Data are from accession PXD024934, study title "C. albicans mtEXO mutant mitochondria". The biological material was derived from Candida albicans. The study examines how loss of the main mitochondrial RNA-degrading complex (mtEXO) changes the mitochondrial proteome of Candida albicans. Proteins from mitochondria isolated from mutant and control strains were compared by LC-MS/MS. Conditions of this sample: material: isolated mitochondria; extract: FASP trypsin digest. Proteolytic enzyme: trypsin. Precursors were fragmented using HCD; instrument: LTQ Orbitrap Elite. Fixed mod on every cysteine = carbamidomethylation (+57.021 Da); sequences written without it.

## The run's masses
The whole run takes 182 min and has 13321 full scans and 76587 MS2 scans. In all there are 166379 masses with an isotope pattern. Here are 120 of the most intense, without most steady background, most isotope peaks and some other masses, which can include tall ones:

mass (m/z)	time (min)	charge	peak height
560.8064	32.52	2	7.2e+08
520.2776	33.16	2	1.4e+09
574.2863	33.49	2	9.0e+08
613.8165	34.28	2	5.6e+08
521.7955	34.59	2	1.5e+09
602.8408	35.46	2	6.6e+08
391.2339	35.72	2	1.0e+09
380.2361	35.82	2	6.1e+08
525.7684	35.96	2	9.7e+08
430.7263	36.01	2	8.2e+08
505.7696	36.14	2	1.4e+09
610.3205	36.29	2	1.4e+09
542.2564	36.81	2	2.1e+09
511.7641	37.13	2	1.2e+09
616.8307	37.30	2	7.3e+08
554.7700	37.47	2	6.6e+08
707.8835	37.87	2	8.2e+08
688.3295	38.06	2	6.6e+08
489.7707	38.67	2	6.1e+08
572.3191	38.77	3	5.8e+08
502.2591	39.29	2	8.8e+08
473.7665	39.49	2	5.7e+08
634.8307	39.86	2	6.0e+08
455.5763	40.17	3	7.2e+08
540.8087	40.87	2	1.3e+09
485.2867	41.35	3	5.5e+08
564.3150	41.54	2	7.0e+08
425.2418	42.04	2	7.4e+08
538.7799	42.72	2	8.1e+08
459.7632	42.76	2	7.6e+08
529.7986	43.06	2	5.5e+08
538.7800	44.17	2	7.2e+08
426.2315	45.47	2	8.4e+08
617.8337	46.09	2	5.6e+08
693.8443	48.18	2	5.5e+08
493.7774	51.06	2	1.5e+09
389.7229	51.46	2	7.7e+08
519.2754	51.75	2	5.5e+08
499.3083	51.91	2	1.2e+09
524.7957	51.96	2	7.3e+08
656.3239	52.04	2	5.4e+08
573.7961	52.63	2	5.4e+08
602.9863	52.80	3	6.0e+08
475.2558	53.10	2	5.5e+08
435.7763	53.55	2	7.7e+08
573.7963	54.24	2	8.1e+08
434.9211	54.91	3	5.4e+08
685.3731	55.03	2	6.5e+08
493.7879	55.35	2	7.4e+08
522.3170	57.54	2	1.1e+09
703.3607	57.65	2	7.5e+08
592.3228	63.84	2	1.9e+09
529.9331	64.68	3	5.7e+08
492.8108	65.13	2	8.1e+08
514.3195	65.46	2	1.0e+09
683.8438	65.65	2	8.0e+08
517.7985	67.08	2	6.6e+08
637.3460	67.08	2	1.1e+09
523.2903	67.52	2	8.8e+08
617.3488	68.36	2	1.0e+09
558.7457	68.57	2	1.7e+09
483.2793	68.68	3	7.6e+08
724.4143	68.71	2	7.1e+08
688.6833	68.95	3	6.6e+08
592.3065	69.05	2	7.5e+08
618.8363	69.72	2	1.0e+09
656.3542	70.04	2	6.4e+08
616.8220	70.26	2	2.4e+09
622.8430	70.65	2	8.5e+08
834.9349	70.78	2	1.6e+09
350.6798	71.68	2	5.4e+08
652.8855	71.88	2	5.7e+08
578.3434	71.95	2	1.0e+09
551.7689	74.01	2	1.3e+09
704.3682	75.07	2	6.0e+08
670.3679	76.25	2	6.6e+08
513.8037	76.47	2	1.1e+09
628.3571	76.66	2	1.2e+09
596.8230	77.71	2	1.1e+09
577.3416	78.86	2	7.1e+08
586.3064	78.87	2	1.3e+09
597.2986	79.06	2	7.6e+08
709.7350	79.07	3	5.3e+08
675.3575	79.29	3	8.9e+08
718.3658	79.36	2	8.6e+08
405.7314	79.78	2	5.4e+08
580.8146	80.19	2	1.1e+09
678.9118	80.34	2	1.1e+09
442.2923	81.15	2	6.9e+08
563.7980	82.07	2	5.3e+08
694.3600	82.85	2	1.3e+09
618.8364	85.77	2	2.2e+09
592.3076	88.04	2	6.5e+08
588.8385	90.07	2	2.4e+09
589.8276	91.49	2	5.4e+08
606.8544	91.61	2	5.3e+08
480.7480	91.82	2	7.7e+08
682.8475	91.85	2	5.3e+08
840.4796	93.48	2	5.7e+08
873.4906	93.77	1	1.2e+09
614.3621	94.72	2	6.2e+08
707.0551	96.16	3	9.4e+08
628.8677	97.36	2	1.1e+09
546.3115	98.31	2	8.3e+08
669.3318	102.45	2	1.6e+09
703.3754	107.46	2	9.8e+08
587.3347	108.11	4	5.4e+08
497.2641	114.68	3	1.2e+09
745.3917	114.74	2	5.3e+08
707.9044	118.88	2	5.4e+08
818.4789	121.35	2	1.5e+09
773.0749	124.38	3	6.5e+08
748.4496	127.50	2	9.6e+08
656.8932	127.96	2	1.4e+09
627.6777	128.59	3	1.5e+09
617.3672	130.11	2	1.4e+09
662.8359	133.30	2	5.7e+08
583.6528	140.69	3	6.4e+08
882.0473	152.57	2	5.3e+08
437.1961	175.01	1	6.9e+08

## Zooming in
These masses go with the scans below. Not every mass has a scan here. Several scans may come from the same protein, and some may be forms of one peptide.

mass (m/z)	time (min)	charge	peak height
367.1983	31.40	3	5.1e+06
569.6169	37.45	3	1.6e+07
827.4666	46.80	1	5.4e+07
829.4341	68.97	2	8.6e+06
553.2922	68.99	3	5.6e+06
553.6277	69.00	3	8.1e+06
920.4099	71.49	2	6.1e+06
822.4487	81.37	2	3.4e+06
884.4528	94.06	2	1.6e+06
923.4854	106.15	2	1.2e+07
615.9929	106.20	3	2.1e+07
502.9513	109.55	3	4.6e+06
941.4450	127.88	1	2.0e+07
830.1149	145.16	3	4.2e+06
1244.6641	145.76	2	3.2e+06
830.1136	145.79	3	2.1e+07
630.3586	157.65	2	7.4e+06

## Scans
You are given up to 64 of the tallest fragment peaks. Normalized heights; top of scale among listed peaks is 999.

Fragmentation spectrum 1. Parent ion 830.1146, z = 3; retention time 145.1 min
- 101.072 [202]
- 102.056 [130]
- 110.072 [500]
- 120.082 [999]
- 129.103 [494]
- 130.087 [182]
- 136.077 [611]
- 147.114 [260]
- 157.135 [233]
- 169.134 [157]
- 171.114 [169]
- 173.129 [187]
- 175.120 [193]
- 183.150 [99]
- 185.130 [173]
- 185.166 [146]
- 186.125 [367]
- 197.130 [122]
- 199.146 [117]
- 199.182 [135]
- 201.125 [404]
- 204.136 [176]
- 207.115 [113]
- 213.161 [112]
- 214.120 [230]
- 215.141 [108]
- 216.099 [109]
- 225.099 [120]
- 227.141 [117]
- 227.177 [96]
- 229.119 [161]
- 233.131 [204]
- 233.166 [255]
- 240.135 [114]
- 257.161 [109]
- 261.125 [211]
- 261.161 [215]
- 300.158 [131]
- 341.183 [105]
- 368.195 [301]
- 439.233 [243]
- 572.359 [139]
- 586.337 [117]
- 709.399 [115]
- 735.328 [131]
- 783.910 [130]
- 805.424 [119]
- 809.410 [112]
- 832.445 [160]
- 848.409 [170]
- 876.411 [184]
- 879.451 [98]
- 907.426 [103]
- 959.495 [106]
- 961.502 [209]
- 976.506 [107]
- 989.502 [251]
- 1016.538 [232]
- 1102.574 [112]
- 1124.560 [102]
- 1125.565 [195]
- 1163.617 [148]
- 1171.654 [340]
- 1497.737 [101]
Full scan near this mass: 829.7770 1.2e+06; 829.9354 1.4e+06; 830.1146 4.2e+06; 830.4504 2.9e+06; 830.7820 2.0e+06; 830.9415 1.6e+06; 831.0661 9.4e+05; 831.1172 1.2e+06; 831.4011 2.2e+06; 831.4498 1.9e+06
Peak assignments:
110.072 → Imm-H
129.103 → y1-H2O
130.087 → y1-NH3
136.077 → Imm-Y
147.114 → y1
171.114 → b2
186.125 → y2-H2O
204.136 → y2
240.135 → b3-H2O
341.183 → b4-H2O
805.424 → y8-NH3
879.451 → y9
Call: LGSTVLTDNVASSIIHGIYAGDVGK as its M+1 isotope
Conf.: toss-up, 45%
Alternatives: LGSTVLTDN[+0.9840]VASSIIHGIYAGDVGK (long shot, 10%)
Deamidation and a 13C precursor both add about 1 Da.

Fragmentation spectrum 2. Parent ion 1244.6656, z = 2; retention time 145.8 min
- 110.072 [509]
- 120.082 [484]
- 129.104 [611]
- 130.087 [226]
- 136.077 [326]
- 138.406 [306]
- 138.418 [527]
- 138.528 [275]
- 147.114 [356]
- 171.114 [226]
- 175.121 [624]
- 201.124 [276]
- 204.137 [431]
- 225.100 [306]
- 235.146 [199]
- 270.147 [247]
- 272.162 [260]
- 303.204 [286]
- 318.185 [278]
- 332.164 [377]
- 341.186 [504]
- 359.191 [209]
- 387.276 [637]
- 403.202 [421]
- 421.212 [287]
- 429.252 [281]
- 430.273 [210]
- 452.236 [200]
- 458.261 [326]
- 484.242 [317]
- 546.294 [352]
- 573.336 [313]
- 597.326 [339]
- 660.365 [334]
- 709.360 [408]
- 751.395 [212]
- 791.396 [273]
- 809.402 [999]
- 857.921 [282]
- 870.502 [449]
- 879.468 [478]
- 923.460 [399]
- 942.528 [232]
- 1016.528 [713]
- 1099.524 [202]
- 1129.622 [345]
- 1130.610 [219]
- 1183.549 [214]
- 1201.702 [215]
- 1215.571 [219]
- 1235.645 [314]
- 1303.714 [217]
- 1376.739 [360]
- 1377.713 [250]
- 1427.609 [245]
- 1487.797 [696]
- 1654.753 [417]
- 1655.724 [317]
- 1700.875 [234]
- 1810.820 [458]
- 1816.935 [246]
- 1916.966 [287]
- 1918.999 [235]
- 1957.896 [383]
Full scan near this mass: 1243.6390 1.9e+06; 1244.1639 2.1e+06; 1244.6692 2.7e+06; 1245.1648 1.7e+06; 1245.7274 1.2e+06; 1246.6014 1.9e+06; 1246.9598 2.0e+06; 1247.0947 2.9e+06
Peak assignments:
110.072 → Imm-H
129.104 → y1-H2O
130.087 → y1-NH3
136.077 → Imm-Y
147.114 → y1
171.114 → b2
204.137 → y2
303.204 → y3
341.186 → b4-H2O
359.191 → b4
430.273 → a5
458.261 → b5
546.294 → y6
709.360 → y7
879.468 → y9
1016.528 → y10
1129.622 → y11
1235.645 → p-NH3^2
1487.797 → y15
1700.875 → y17
1916.966 → y19
Call: LGSTVLTDNVASSIIHGIYAGDVGK as its M+1 isotope
Conf.: near certain, 98%

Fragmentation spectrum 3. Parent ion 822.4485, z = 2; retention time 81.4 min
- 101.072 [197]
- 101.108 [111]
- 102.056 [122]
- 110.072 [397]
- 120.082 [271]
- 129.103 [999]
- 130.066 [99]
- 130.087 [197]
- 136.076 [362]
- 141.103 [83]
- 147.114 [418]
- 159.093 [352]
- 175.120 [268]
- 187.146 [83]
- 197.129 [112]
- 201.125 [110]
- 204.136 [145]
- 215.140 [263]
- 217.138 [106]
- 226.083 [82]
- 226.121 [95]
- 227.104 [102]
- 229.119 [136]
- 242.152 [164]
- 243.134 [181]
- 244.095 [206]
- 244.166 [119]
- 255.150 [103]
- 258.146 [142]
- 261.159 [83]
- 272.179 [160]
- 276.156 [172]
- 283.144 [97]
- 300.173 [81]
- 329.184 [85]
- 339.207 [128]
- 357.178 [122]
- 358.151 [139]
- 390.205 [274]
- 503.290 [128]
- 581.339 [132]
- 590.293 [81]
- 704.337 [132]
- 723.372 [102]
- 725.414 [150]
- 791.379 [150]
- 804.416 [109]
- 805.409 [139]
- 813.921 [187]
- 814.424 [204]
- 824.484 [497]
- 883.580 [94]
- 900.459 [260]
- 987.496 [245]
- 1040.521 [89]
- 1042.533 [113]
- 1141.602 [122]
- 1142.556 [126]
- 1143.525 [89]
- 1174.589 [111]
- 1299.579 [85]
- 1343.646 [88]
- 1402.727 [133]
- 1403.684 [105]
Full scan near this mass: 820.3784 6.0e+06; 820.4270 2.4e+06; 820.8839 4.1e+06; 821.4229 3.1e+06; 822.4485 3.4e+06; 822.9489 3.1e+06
Peak assignments:
101.072 → Imm-Q
101.108 → a1
102.056 → Imm-E
129.103 → y1-H2O
130.087 → y1-NH3
147.114 → y1
258.146 → y2-H2O
276.156 → y2
329.184 → int(SQI)
339.207 → b3-H2O
357.178 → int(INE)
390.205 → y3
503.290 → y4
813.921 → p-NH3^2
814.424 → p-NH3^2 isotope
1042.533 → b9
1141.602 → b10
1174.589 → y10
1402.727 → y12
Call: KLDLDSQIEVINEK
Conf.: near certain, 99%

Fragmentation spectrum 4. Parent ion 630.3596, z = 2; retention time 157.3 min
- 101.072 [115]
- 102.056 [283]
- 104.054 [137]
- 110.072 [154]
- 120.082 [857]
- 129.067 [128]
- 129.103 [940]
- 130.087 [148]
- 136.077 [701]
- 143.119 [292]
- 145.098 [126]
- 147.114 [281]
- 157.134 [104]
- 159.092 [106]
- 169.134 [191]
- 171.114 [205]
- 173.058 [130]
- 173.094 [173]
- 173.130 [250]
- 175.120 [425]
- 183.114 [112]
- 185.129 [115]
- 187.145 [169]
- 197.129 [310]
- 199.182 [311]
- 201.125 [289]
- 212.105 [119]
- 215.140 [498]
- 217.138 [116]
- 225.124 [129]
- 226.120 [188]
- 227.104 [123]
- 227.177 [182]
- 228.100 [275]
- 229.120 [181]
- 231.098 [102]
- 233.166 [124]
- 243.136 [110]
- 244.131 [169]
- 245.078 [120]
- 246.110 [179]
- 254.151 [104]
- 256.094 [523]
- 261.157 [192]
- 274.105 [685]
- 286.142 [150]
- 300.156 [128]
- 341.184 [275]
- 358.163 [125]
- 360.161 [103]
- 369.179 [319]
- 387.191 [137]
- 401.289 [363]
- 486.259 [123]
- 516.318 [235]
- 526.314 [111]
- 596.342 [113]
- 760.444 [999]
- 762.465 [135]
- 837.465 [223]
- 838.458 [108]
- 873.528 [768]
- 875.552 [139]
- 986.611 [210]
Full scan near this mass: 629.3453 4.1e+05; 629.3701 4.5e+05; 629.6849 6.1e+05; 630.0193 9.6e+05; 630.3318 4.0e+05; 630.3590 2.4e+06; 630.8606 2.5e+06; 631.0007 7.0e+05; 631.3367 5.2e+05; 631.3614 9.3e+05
Peak assignments:
104.054 → Imm-M
173.058 → b2
175.120 → y1
246.110 → a3
256.094 → b3-H2O
274.105 → b3
360.161 → int(MLD)
369.179 → b4-H2O
387.191 → b4
401.289 → y3
516.318 → y4
760.444 → y6
873.528 → y7
986.611 → y8
Call: DGTLLMLDILR
Conf.: near certain, 99%

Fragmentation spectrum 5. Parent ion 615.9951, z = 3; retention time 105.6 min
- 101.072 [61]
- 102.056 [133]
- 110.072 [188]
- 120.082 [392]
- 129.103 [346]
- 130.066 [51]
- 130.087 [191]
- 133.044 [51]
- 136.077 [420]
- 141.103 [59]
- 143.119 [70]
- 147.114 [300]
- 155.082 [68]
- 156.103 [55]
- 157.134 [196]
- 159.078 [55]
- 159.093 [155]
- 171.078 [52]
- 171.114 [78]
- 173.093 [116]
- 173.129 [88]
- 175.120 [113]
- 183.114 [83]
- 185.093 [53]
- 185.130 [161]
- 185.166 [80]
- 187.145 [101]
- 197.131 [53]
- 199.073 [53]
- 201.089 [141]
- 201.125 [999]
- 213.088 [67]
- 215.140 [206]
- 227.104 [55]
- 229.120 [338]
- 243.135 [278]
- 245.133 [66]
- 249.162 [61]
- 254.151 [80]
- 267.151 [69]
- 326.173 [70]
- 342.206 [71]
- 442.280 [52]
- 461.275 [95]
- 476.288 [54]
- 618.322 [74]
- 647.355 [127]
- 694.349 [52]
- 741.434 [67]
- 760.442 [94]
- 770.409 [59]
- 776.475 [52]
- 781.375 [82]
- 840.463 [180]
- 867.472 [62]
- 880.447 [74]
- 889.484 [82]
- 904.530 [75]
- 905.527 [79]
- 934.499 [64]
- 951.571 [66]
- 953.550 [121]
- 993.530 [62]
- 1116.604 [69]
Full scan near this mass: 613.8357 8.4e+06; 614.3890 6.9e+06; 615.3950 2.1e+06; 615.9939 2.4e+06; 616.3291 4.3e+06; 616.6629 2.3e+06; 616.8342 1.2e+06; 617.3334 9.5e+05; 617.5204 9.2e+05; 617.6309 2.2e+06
Peak assignments:
102.056 → Imm-E
110.072 → Imm-H
129.103 → y1-H2O
130.087 → y1-NH3
136.077 → Imm-Y
147.114 → y1
201.125 → a2
229.120 → b2
342.206 → b3
840.463 → y8
953.550 → y9
1116.604 → y10
Call: DIIAESTYLGDHTLAVK
Conf.: very likely, 90%
Another precursor seems to contribute: ETIELWSNLK, charge 2, m/z 616.84; its peaks: y4 461.275, y5 647.355, y6 760.442, y7 889.484

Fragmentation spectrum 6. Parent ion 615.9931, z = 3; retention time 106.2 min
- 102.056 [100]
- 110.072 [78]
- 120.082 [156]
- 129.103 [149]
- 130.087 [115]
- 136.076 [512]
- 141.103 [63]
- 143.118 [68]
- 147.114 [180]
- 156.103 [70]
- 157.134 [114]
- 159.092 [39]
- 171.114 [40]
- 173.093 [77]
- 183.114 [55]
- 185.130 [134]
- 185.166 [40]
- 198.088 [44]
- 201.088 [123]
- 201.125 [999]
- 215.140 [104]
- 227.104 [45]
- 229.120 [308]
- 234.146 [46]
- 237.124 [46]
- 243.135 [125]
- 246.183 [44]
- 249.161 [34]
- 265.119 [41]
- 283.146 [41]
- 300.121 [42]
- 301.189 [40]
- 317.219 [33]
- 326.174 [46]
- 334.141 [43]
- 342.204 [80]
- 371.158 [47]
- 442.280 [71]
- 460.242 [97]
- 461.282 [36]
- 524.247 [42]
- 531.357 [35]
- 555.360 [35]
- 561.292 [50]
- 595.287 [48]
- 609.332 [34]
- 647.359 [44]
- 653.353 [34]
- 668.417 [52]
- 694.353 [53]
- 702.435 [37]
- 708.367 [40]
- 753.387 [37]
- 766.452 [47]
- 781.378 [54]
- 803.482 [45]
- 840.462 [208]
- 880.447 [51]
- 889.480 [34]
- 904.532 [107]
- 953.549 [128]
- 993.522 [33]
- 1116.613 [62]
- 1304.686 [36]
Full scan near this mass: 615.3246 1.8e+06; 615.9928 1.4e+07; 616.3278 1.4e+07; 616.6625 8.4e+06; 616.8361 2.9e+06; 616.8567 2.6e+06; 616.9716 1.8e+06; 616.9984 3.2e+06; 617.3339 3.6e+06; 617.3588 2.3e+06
The same precursor as scan 5. Shared peaks include that scan's b2, b3, y1, y8, y9 and y10.
Peak assignments:
102.056 → Imm-E
110.072 → Imm-H
129.103 → y1-H2O
130.087 → y1-NH3
136.076 → Imm-Y
143.118 → int(LG-CO)
147.114 → y1
157.134 → int(IA-CO)
171.114 → int(LG)
173.093 → int(AE-CO)
185.130 → int(IA)
201.088 → int(AE)
201.125 → a2
215.140 → int(TL)
229.120 → b2
237.124 → int(TY-CO)
246.183 → y2
265.119 → int(TY)
317.219 → y3
342.204 → b3
531.357 → y5
609.332 → y11^2
668.417 → y6
708.367 → y13-H2O^2
840.462 → y8
953.549 → y9
1116.613 → y10
1304.686 → y12
Call: DIIAESTYLGDHTLAVK
Conf.: near certain, 99%
Another precursor seems to contribute: ASGITTFIPIGR, charge 2, m/z 616.86; its peaks: y4 442.280, y5 555.360, y6 702.435, y7 803.482, y8 904.532

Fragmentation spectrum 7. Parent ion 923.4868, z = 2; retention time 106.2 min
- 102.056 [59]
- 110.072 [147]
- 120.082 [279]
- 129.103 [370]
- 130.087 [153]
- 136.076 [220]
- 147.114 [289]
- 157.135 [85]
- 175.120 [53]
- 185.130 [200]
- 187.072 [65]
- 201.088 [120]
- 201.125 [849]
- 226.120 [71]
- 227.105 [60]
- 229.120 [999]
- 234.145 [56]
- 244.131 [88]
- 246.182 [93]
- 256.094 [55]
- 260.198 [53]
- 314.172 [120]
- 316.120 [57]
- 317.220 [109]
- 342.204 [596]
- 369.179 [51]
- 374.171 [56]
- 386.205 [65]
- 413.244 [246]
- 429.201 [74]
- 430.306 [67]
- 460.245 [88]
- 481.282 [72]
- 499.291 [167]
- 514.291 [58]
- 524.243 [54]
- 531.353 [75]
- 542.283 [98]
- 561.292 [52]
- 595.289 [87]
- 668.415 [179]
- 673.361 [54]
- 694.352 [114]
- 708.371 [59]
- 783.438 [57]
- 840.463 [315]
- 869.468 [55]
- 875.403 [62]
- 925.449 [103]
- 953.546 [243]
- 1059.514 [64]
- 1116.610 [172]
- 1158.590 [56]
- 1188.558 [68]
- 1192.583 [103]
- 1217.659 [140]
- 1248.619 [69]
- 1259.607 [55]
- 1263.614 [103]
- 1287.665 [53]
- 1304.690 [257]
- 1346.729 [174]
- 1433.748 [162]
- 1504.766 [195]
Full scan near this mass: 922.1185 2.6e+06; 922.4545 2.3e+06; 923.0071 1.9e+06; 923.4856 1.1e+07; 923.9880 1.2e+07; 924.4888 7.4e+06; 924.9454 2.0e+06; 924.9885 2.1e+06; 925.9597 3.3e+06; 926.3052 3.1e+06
The same neutral mass as scan 6, at another charge and at about the same time. The peaks in common include that scan's y2, y3, y5, y6, y8, y9, y10 and y12.
Peak assignments:
102.056 → Imm-E
110.072 → Imm-H
129.103 → y1-H2O
130.087 → y1-NH3
136.076 → Imm-Y
147.114 → y1
157.135 → int(IA-CO)
185.130 → int(IA)
201.088 → int(AE)
201.125 → a2
229.120 → b2
246.182 → y2
314.172 → int(IAE)
317.220 → y3
342.204 → b3
413.244 → b4
430.306 → y4
514.291 → a5
531.353 → y5
542.283 → b5
668.415 → y6
708.371 → y13-H2O^2
783.438 → y7
840.463 → y8
953.546 → y9
1116.610 → y10
1217.659 → y11
1287.665 → y12-NH3
1304.690 → y12
1504.766 → y14
Call: DIIAESTYLGDHTLAVK
Conf.: near certain, 99%

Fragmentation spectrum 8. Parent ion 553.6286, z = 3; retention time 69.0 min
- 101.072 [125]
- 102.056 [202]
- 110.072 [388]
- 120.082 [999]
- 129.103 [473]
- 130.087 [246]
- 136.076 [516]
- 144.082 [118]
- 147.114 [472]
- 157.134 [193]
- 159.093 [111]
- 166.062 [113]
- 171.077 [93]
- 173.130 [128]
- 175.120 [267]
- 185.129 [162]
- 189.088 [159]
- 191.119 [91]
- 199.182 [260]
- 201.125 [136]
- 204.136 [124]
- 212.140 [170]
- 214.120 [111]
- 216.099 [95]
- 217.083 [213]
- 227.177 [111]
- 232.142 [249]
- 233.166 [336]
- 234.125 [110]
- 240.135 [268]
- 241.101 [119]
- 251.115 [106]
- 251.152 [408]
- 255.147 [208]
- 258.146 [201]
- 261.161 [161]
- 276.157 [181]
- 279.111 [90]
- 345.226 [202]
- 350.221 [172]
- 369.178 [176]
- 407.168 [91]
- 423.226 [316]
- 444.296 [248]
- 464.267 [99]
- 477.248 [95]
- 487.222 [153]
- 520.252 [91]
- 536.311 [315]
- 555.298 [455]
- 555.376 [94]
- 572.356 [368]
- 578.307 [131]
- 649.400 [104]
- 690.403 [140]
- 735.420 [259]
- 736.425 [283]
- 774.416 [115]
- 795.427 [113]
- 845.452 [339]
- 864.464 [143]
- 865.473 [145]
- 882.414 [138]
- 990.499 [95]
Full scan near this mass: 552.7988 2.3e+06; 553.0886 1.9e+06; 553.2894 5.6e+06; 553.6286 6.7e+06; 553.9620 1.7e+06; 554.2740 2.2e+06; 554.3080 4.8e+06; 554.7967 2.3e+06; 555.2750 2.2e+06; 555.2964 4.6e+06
Peak assignments:
102.056 → Imm-E
110.072 → Imm-H
120.082 → Imm-F
129.103 → y1-H2O
130.087 → y1-NH3
147.114 → y1
251.152 → b2
258.146 → y2-H2O
276.157 → y2
350.221 → b3
423.226 → y3
464.267 → b4
536.311 → y4
578.307 → b5
649.400 → y5
736.425 → y6
865.473 → y7
Call: LHVNNTNESILFEK as its M+1 isotope
Conf.: near certain, 99%

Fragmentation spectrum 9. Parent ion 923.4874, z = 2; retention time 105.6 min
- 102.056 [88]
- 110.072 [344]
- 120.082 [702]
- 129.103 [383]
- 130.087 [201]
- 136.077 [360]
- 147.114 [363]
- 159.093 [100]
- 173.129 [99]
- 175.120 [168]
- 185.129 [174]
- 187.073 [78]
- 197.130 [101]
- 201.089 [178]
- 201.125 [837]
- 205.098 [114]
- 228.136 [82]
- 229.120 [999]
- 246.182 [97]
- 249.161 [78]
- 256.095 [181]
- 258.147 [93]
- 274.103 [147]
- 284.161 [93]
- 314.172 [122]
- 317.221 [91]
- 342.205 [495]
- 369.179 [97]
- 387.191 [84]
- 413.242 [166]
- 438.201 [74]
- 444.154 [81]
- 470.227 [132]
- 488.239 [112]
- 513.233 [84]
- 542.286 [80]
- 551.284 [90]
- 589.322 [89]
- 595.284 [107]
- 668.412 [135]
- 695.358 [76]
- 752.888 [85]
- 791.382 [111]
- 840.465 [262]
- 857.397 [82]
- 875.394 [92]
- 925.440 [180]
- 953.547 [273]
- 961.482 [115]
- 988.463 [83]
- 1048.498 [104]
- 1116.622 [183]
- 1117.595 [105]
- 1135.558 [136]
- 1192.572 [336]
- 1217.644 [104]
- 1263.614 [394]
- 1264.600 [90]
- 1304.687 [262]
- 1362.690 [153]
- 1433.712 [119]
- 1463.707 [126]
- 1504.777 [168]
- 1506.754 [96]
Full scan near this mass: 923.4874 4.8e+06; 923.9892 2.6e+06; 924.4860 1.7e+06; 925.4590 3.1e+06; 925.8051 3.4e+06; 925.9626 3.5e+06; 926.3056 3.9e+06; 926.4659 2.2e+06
Same precursor as scan 7. The peaks in common include scan 7's y3, y6, y8, y9, y10, y11, y12 and y14.
Peak assignments:
102.056 → Imm-E
110.072 → Imm-H
129.103 → y1-H2O
130.087 → y1-NH3
136.077 → Imm-Y
147.114 → y1
185.129 → int(IA)
201.089 → int(AE)
201.125 → a2
229.120 → b2
246.182 → y2
314.172 → int(IAE)
317.221 → y3
342.205 → b3
413.242 → b4
542.286 → b5
668.412 → y6
752.888 → y14^2
840.465 → y8
953.547 → y9
1116.622 → y10
1217.644 → y11
1304.687 → y12
1504.777 → y14
Call: DIIAESTYLGDHTLAVK
Conf.: near certain, 99%

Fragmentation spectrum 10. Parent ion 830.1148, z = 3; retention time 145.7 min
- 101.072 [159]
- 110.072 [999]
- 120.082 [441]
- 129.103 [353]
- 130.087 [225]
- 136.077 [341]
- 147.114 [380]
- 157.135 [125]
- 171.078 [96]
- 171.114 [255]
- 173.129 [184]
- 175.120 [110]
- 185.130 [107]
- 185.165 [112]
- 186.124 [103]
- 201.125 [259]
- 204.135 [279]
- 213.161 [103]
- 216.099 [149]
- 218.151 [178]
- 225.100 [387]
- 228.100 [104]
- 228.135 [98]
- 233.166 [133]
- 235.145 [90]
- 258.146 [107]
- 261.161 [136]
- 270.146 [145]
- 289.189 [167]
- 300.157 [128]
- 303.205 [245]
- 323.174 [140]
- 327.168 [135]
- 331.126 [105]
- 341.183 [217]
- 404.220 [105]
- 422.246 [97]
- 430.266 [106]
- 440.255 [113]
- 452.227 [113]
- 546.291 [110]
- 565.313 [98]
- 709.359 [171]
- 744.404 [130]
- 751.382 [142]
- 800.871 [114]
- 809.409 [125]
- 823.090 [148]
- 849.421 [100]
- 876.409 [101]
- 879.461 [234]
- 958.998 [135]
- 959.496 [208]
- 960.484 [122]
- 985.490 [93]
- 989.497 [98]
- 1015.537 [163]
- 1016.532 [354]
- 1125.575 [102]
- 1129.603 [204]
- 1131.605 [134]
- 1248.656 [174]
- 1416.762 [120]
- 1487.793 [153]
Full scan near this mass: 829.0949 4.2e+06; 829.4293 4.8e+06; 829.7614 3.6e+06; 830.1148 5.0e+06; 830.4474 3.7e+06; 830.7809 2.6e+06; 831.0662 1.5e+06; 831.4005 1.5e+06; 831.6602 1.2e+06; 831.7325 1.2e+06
Peak assignments:
110.072 → Imm-H
129.103 → y1-H2O
130.087 → y1-NH3
136.077 → Imm-Y
147.114 → y1
171.114 → b2
173.129 → int(TV-CO)
185.165 → int(VL-CO)
186.124 → y2-H2O
201.125 → int(TV)
204.135 → y2
213.161 → int(VL)
258.146 → b3
303.205 → y3
331.126 → int(TDN)
341.183 → b4-H2O
440.255 → b5-H2O
546.291 → y6
709.359 → y7
744.404 → y15^2
879.461 → y9
958.998 → y19^2
959.496 → y19^2 isotope
1015.537 → y20^2
1129.603 → y11
1416.762 → y14
1487.793 → y15
Call: LGSTVLTDNVASSIIHGIYAGDVGK as its M+1 isotope
Conf.: near certain, 99%

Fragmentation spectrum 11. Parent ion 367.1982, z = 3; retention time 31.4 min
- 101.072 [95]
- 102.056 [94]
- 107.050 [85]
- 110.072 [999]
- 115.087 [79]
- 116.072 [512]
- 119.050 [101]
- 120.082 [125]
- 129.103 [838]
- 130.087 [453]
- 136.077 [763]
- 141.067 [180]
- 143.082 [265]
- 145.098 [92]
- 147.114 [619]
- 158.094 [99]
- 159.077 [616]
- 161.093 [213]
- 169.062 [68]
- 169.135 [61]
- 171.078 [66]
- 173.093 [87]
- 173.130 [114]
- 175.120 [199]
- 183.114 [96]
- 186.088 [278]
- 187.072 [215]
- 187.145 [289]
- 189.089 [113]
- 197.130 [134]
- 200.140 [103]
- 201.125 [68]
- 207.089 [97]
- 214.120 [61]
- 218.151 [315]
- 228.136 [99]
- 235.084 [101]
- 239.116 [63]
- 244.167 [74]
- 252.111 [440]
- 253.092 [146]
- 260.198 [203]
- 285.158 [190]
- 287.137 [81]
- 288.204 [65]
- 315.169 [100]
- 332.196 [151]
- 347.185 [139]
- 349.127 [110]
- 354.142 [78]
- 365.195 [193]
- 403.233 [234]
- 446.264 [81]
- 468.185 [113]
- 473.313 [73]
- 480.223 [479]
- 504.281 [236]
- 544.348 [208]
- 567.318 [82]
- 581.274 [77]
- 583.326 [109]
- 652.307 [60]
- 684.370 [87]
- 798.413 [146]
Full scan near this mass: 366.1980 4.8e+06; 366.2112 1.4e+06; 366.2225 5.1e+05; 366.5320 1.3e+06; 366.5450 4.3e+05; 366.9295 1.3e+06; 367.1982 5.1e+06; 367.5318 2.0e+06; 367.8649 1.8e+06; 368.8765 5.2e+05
Peak assignments:
110.072 → Imm-H
129.103 → y1-H2O
130.087 → y1-NH3
147.114 → y1
161.093 → a2
171.078 → b2-H2O
189.089 → b2
200.140 → y2-H2O
201.125 → y2-NH3
218.151 → y2
354.142 → int(THD)
446.264 → y4
468.185 → int(NTHD)
583.326 → y5
684.370 → y6
798.413 → y7
Call: STINTHDLAK
Conf.: near certain, 99%
Another precursor seems to contribute: HNIDITANAK, charge 3, m/z 366.20; its peaks: b2 252.111, y3 332.196, b3 365.195, y4 403.233, b4 480.223, y5 504.281

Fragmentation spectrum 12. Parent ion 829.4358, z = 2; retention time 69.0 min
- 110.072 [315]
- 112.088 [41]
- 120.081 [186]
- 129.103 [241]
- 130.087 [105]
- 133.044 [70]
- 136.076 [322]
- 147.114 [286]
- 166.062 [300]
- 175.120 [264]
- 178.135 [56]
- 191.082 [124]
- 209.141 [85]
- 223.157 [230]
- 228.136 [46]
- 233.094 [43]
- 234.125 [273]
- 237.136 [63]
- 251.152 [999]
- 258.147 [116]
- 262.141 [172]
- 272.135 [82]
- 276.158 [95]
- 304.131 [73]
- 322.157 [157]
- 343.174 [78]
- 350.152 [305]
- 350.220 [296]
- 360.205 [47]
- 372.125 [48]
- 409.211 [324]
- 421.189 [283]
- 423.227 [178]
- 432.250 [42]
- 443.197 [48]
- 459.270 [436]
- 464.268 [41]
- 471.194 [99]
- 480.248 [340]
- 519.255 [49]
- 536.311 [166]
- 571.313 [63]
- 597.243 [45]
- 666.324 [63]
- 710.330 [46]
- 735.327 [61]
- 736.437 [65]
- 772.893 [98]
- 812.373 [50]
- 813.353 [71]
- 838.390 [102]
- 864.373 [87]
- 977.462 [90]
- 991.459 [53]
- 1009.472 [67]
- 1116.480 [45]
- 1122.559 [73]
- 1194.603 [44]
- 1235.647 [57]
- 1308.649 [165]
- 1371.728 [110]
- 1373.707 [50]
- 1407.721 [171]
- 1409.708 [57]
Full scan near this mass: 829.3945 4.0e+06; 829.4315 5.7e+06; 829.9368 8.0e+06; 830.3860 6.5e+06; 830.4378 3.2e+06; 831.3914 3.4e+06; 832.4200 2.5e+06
Peak assignments:
110.072 → Imm-H
120.081 → Imm-F
129.103 → y1-H2O
130.087 → y1-NH3
147.114 → y1
209.141 → int(HV-CO)
223.157 → a2
237.136 → int(HV)
251.152 → b2
258.147 → y2-H2O
276.158 → y2
350.220 → b3
423.227 → y3
464.268 → b4
536.311 → y4
736.437 → y6
772.893 → y13^2
991.459 → b9-H2O
1009.472 → b9
1122.559 → b10
1194.603 → y10
1235.647 → b11
1308.649 → y11
1407.721 → y12
Call: LHVNNTNESILFEK
Conf.: near certain, 99%

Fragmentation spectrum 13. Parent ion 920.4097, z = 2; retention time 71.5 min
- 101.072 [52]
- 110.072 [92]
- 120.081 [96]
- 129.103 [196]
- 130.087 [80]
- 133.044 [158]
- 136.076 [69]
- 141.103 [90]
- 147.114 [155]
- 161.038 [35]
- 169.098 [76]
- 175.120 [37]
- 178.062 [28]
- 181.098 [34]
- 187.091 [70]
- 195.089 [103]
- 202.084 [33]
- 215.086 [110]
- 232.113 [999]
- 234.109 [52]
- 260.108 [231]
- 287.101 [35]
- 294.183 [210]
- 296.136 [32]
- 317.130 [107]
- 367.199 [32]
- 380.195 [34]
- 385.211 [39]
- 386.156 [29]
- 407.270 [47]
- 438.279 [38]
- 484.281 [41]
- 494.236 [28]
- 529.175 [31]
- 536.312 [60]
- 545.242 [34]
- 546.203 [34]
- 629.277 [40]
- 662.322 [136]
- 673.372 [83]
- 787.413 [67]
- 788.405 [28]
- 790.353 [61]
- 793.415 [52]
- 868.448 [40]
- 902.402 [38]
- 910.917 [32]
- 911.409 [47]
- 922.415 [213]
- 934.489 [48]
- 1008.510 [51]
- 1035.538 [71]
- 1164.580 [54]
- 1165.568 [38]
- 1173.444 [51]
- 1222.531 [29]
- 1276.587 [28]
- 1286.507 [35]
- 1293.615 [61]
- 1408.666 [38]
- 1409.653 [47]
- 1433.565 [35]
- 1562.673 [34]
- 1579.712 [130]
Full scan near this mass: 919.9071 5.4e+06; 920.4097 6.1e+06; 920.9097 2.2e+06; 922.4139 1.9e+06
Peak assignments:
110.072 → Imm-H
120.081 → Imm-F
129.103 → y1-H2O
130.087 → y1-NH3
133.044 → a1
147.114 → y1
232.113 → a2
260.108 → b2
287.101 → int(GND)
294.183 → y2
317.130 → b3
380.195 → int(HEI)
407.270 → y3
494.236 → int(NHEI)
529.175 → b5-NH3
536.312 → y4
546.203 → b5
673.372 → y5
787.413 → y6
790.353 → y13^2
910.917 → p-H2O^2
911.409 → p-NH3^2
934.489 → y7
1035.538 → y8
1164.580 → y9
1276.587 → y10-NH3
1293.615 → y10
1408.666 → y11
1562.673 → y13-NH3
1579.712 → y13
Call: CVGNDEETFNHEIFK as its M+1 isotope
Conf.: very likely, 90%

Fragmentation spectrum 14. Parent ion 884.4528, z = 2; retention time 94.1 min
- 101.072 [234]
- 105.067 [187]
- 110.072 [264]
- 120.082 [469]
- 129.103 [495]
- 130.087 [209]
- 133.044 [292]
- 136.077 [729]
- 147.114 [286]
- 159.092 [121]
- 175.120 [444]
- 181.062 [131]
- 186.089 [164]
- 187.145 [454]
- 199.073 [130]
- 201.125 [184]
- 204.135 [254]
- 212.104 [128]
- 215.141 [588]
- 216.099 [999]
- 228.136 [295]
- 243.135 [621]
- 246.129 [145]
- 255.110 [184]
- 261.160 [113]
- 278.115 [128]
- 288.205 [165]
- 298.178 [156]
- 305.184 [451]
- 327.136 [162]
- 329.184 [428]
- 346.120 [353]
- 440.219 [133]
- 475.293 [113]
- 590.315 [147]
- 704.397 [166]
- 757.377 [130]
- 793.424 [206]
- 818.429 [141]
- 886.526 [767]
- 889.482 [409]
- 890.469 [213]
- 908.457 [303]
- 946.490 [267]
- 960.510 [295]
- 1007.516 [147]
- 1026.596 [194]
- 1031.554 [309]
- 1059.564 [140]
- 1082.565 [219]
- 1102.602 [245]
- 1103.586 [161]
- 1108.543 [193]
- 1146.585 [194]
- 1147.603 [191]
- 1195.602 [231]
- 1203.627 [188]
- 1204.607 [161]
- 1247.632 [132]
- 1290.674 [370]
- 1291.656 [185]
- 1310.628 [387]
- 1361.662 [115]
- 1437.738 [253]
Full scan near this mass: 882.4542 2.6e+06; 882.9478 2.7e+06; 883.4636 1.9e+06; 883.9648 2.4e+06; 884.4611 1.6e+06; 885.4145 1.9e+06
Peak assignments:
101.072 → Imm-Q
129.103 → y1-H2O
130.087 → y1-NH3
136.077 → Imm-Y
147.114 → y1
204.135 → y2
215.141 → a2
243.135 → b2
305.184 → y3
329.184 → int(SIQ)
475.293 → y5
590.315 → y6
818.429 → y8
946.490 → y9
1059.564 → y10
1146.585 → y11
1247.632 → y12
Call: IEYNTSIQDIDAVTGK as its M+1 isotope
Conf.: near certain, 98%

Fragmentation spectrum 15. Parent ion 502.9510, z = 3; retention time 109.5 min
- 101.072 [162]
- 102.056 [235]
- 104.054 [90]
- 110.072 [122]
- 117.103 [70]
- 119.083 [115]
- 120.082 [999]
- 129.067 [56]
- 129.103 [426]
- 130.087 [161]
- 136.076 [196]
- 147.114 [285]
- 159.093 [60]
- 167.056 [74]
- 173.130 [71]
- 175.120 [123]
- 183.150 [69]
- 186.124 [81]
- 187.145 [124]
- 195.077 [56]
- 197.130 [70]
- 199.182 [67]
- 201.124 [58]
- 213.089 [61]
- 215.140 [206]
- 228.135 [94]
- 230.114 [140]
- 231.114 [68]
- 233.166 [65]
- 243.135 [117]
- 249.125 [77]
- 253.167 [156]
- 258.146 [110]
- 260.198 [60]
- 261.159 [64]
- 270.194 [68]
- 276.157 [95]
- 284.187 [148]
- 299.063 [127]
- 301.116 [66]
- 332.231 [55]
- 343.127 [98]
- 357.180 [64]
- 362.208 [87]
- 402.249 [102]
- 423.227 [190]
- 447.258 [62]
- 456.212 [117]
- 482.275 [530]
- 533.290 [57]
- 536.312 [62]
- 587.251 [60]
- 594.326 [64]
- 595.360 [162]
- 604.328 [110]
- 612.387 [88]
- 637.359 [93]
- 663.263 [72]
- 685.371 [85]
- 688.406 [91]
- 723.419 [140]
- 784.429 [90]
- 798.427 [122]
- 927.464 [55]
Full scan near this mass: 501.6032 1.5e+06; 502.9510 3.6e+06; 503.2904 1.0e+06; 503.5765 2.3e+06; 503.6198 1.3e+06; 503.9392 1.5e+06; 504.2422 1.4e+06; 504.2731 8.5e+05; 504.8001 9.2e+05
Peak assignments:
101.072 → Imm-Q
102.056 → Imm-E
120.082 → Imm-F
129.103 → y1-H2O
130.087 → y1-NH3
147.114 → y1
175.120 → b3-H2O^2
187.145 → int(TI-CO)
197.130 → int(TI-H2O)
213.089 → int(PD)
215.140 → int(TI)
231.114 → int(FT-H2O)
233.166 → int(IF-CO)
249.125 → int(FT)
253.167 → b2-NH3
258.146 → y2-H2O
261.159 → int(IF)
270.194 → b2
276.157 → y2
362.208 → int(FTI)
423.227 → y3
482.275 → b4
536.312 → y4
595.360 → b5
637.359 → y5
723.419 → b6
784.429 → y6
Call: LRPDLQFTIFEK
Conf.: near certain, 99%
Another precursor seems to contribute: VQELLEGFFDGKK, charge 3, m/z 503.94; its peaks: b2 228.135, y3 332.231, b3 357.180, y4 447.258, y5 594.326, y8 927.464

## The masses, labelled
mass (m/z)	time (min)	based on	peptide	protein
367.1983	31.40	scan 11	STINTHDLAK	HEM14
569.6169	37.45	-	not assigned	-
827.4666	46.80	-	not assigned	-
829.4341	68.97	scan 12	LHVNNTNESILFEK	HEM14
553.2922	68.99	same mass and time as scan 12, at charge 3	LHVNNTNESILFEK	HEM14
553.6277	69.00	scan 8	LHVNNTNESILFEK as its M+1 isotope	HEM14
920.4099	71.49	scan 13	CVGNDEETFNHEIFK as its M+1 isotope	Methyltransferase type 11 domain-containing protein (Q5A9X0)
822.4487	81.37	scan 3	KLDLDSQIEVINEK	HEM14
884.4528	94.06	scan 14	IEYNTSIQDIDAVTGK as its M+1 isotope	HEM14
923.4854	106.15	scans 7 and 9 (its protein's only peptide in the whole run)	DIIAESTYLGDHTLAVK	COX3A (rests on one peptide)
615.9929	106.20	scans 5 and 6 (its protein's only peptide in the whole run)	DIIAESTYLGDHTLAVK	COX3A (rests on one peptide)
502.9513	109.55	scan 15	LRPDLQFTIFEK	HEM14
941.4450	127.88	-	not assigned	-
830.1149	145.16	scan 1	LGSTVLTDNVASSIIHGIYAGDVGK as its M+1 isotope (only a guess)	HEM14, if the peptide is right
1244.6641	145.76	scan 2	LGSTVLTDNVASSIIHGIYAGDVGK as its M+1 isotope	HEM14
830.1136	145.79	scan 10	LGSTVLTDNVASSIIHGIYAGDVGK as its M+1 isotope	HEM14
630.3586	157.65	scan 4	DGTLLMLDILR	HEM14

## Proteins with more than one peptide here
- Scans 2, 3, 4, 8, 10, 11, 12, 14 and 15: 7 peptides of Protoporphyrinogen oxidase (HEM14, A0A1D8PEF0). These scans cover residues 31-42, 55-68, 78-102, 168-192, 286-301 and 312-321 of its 531 residues. Scan 1 may belong here too.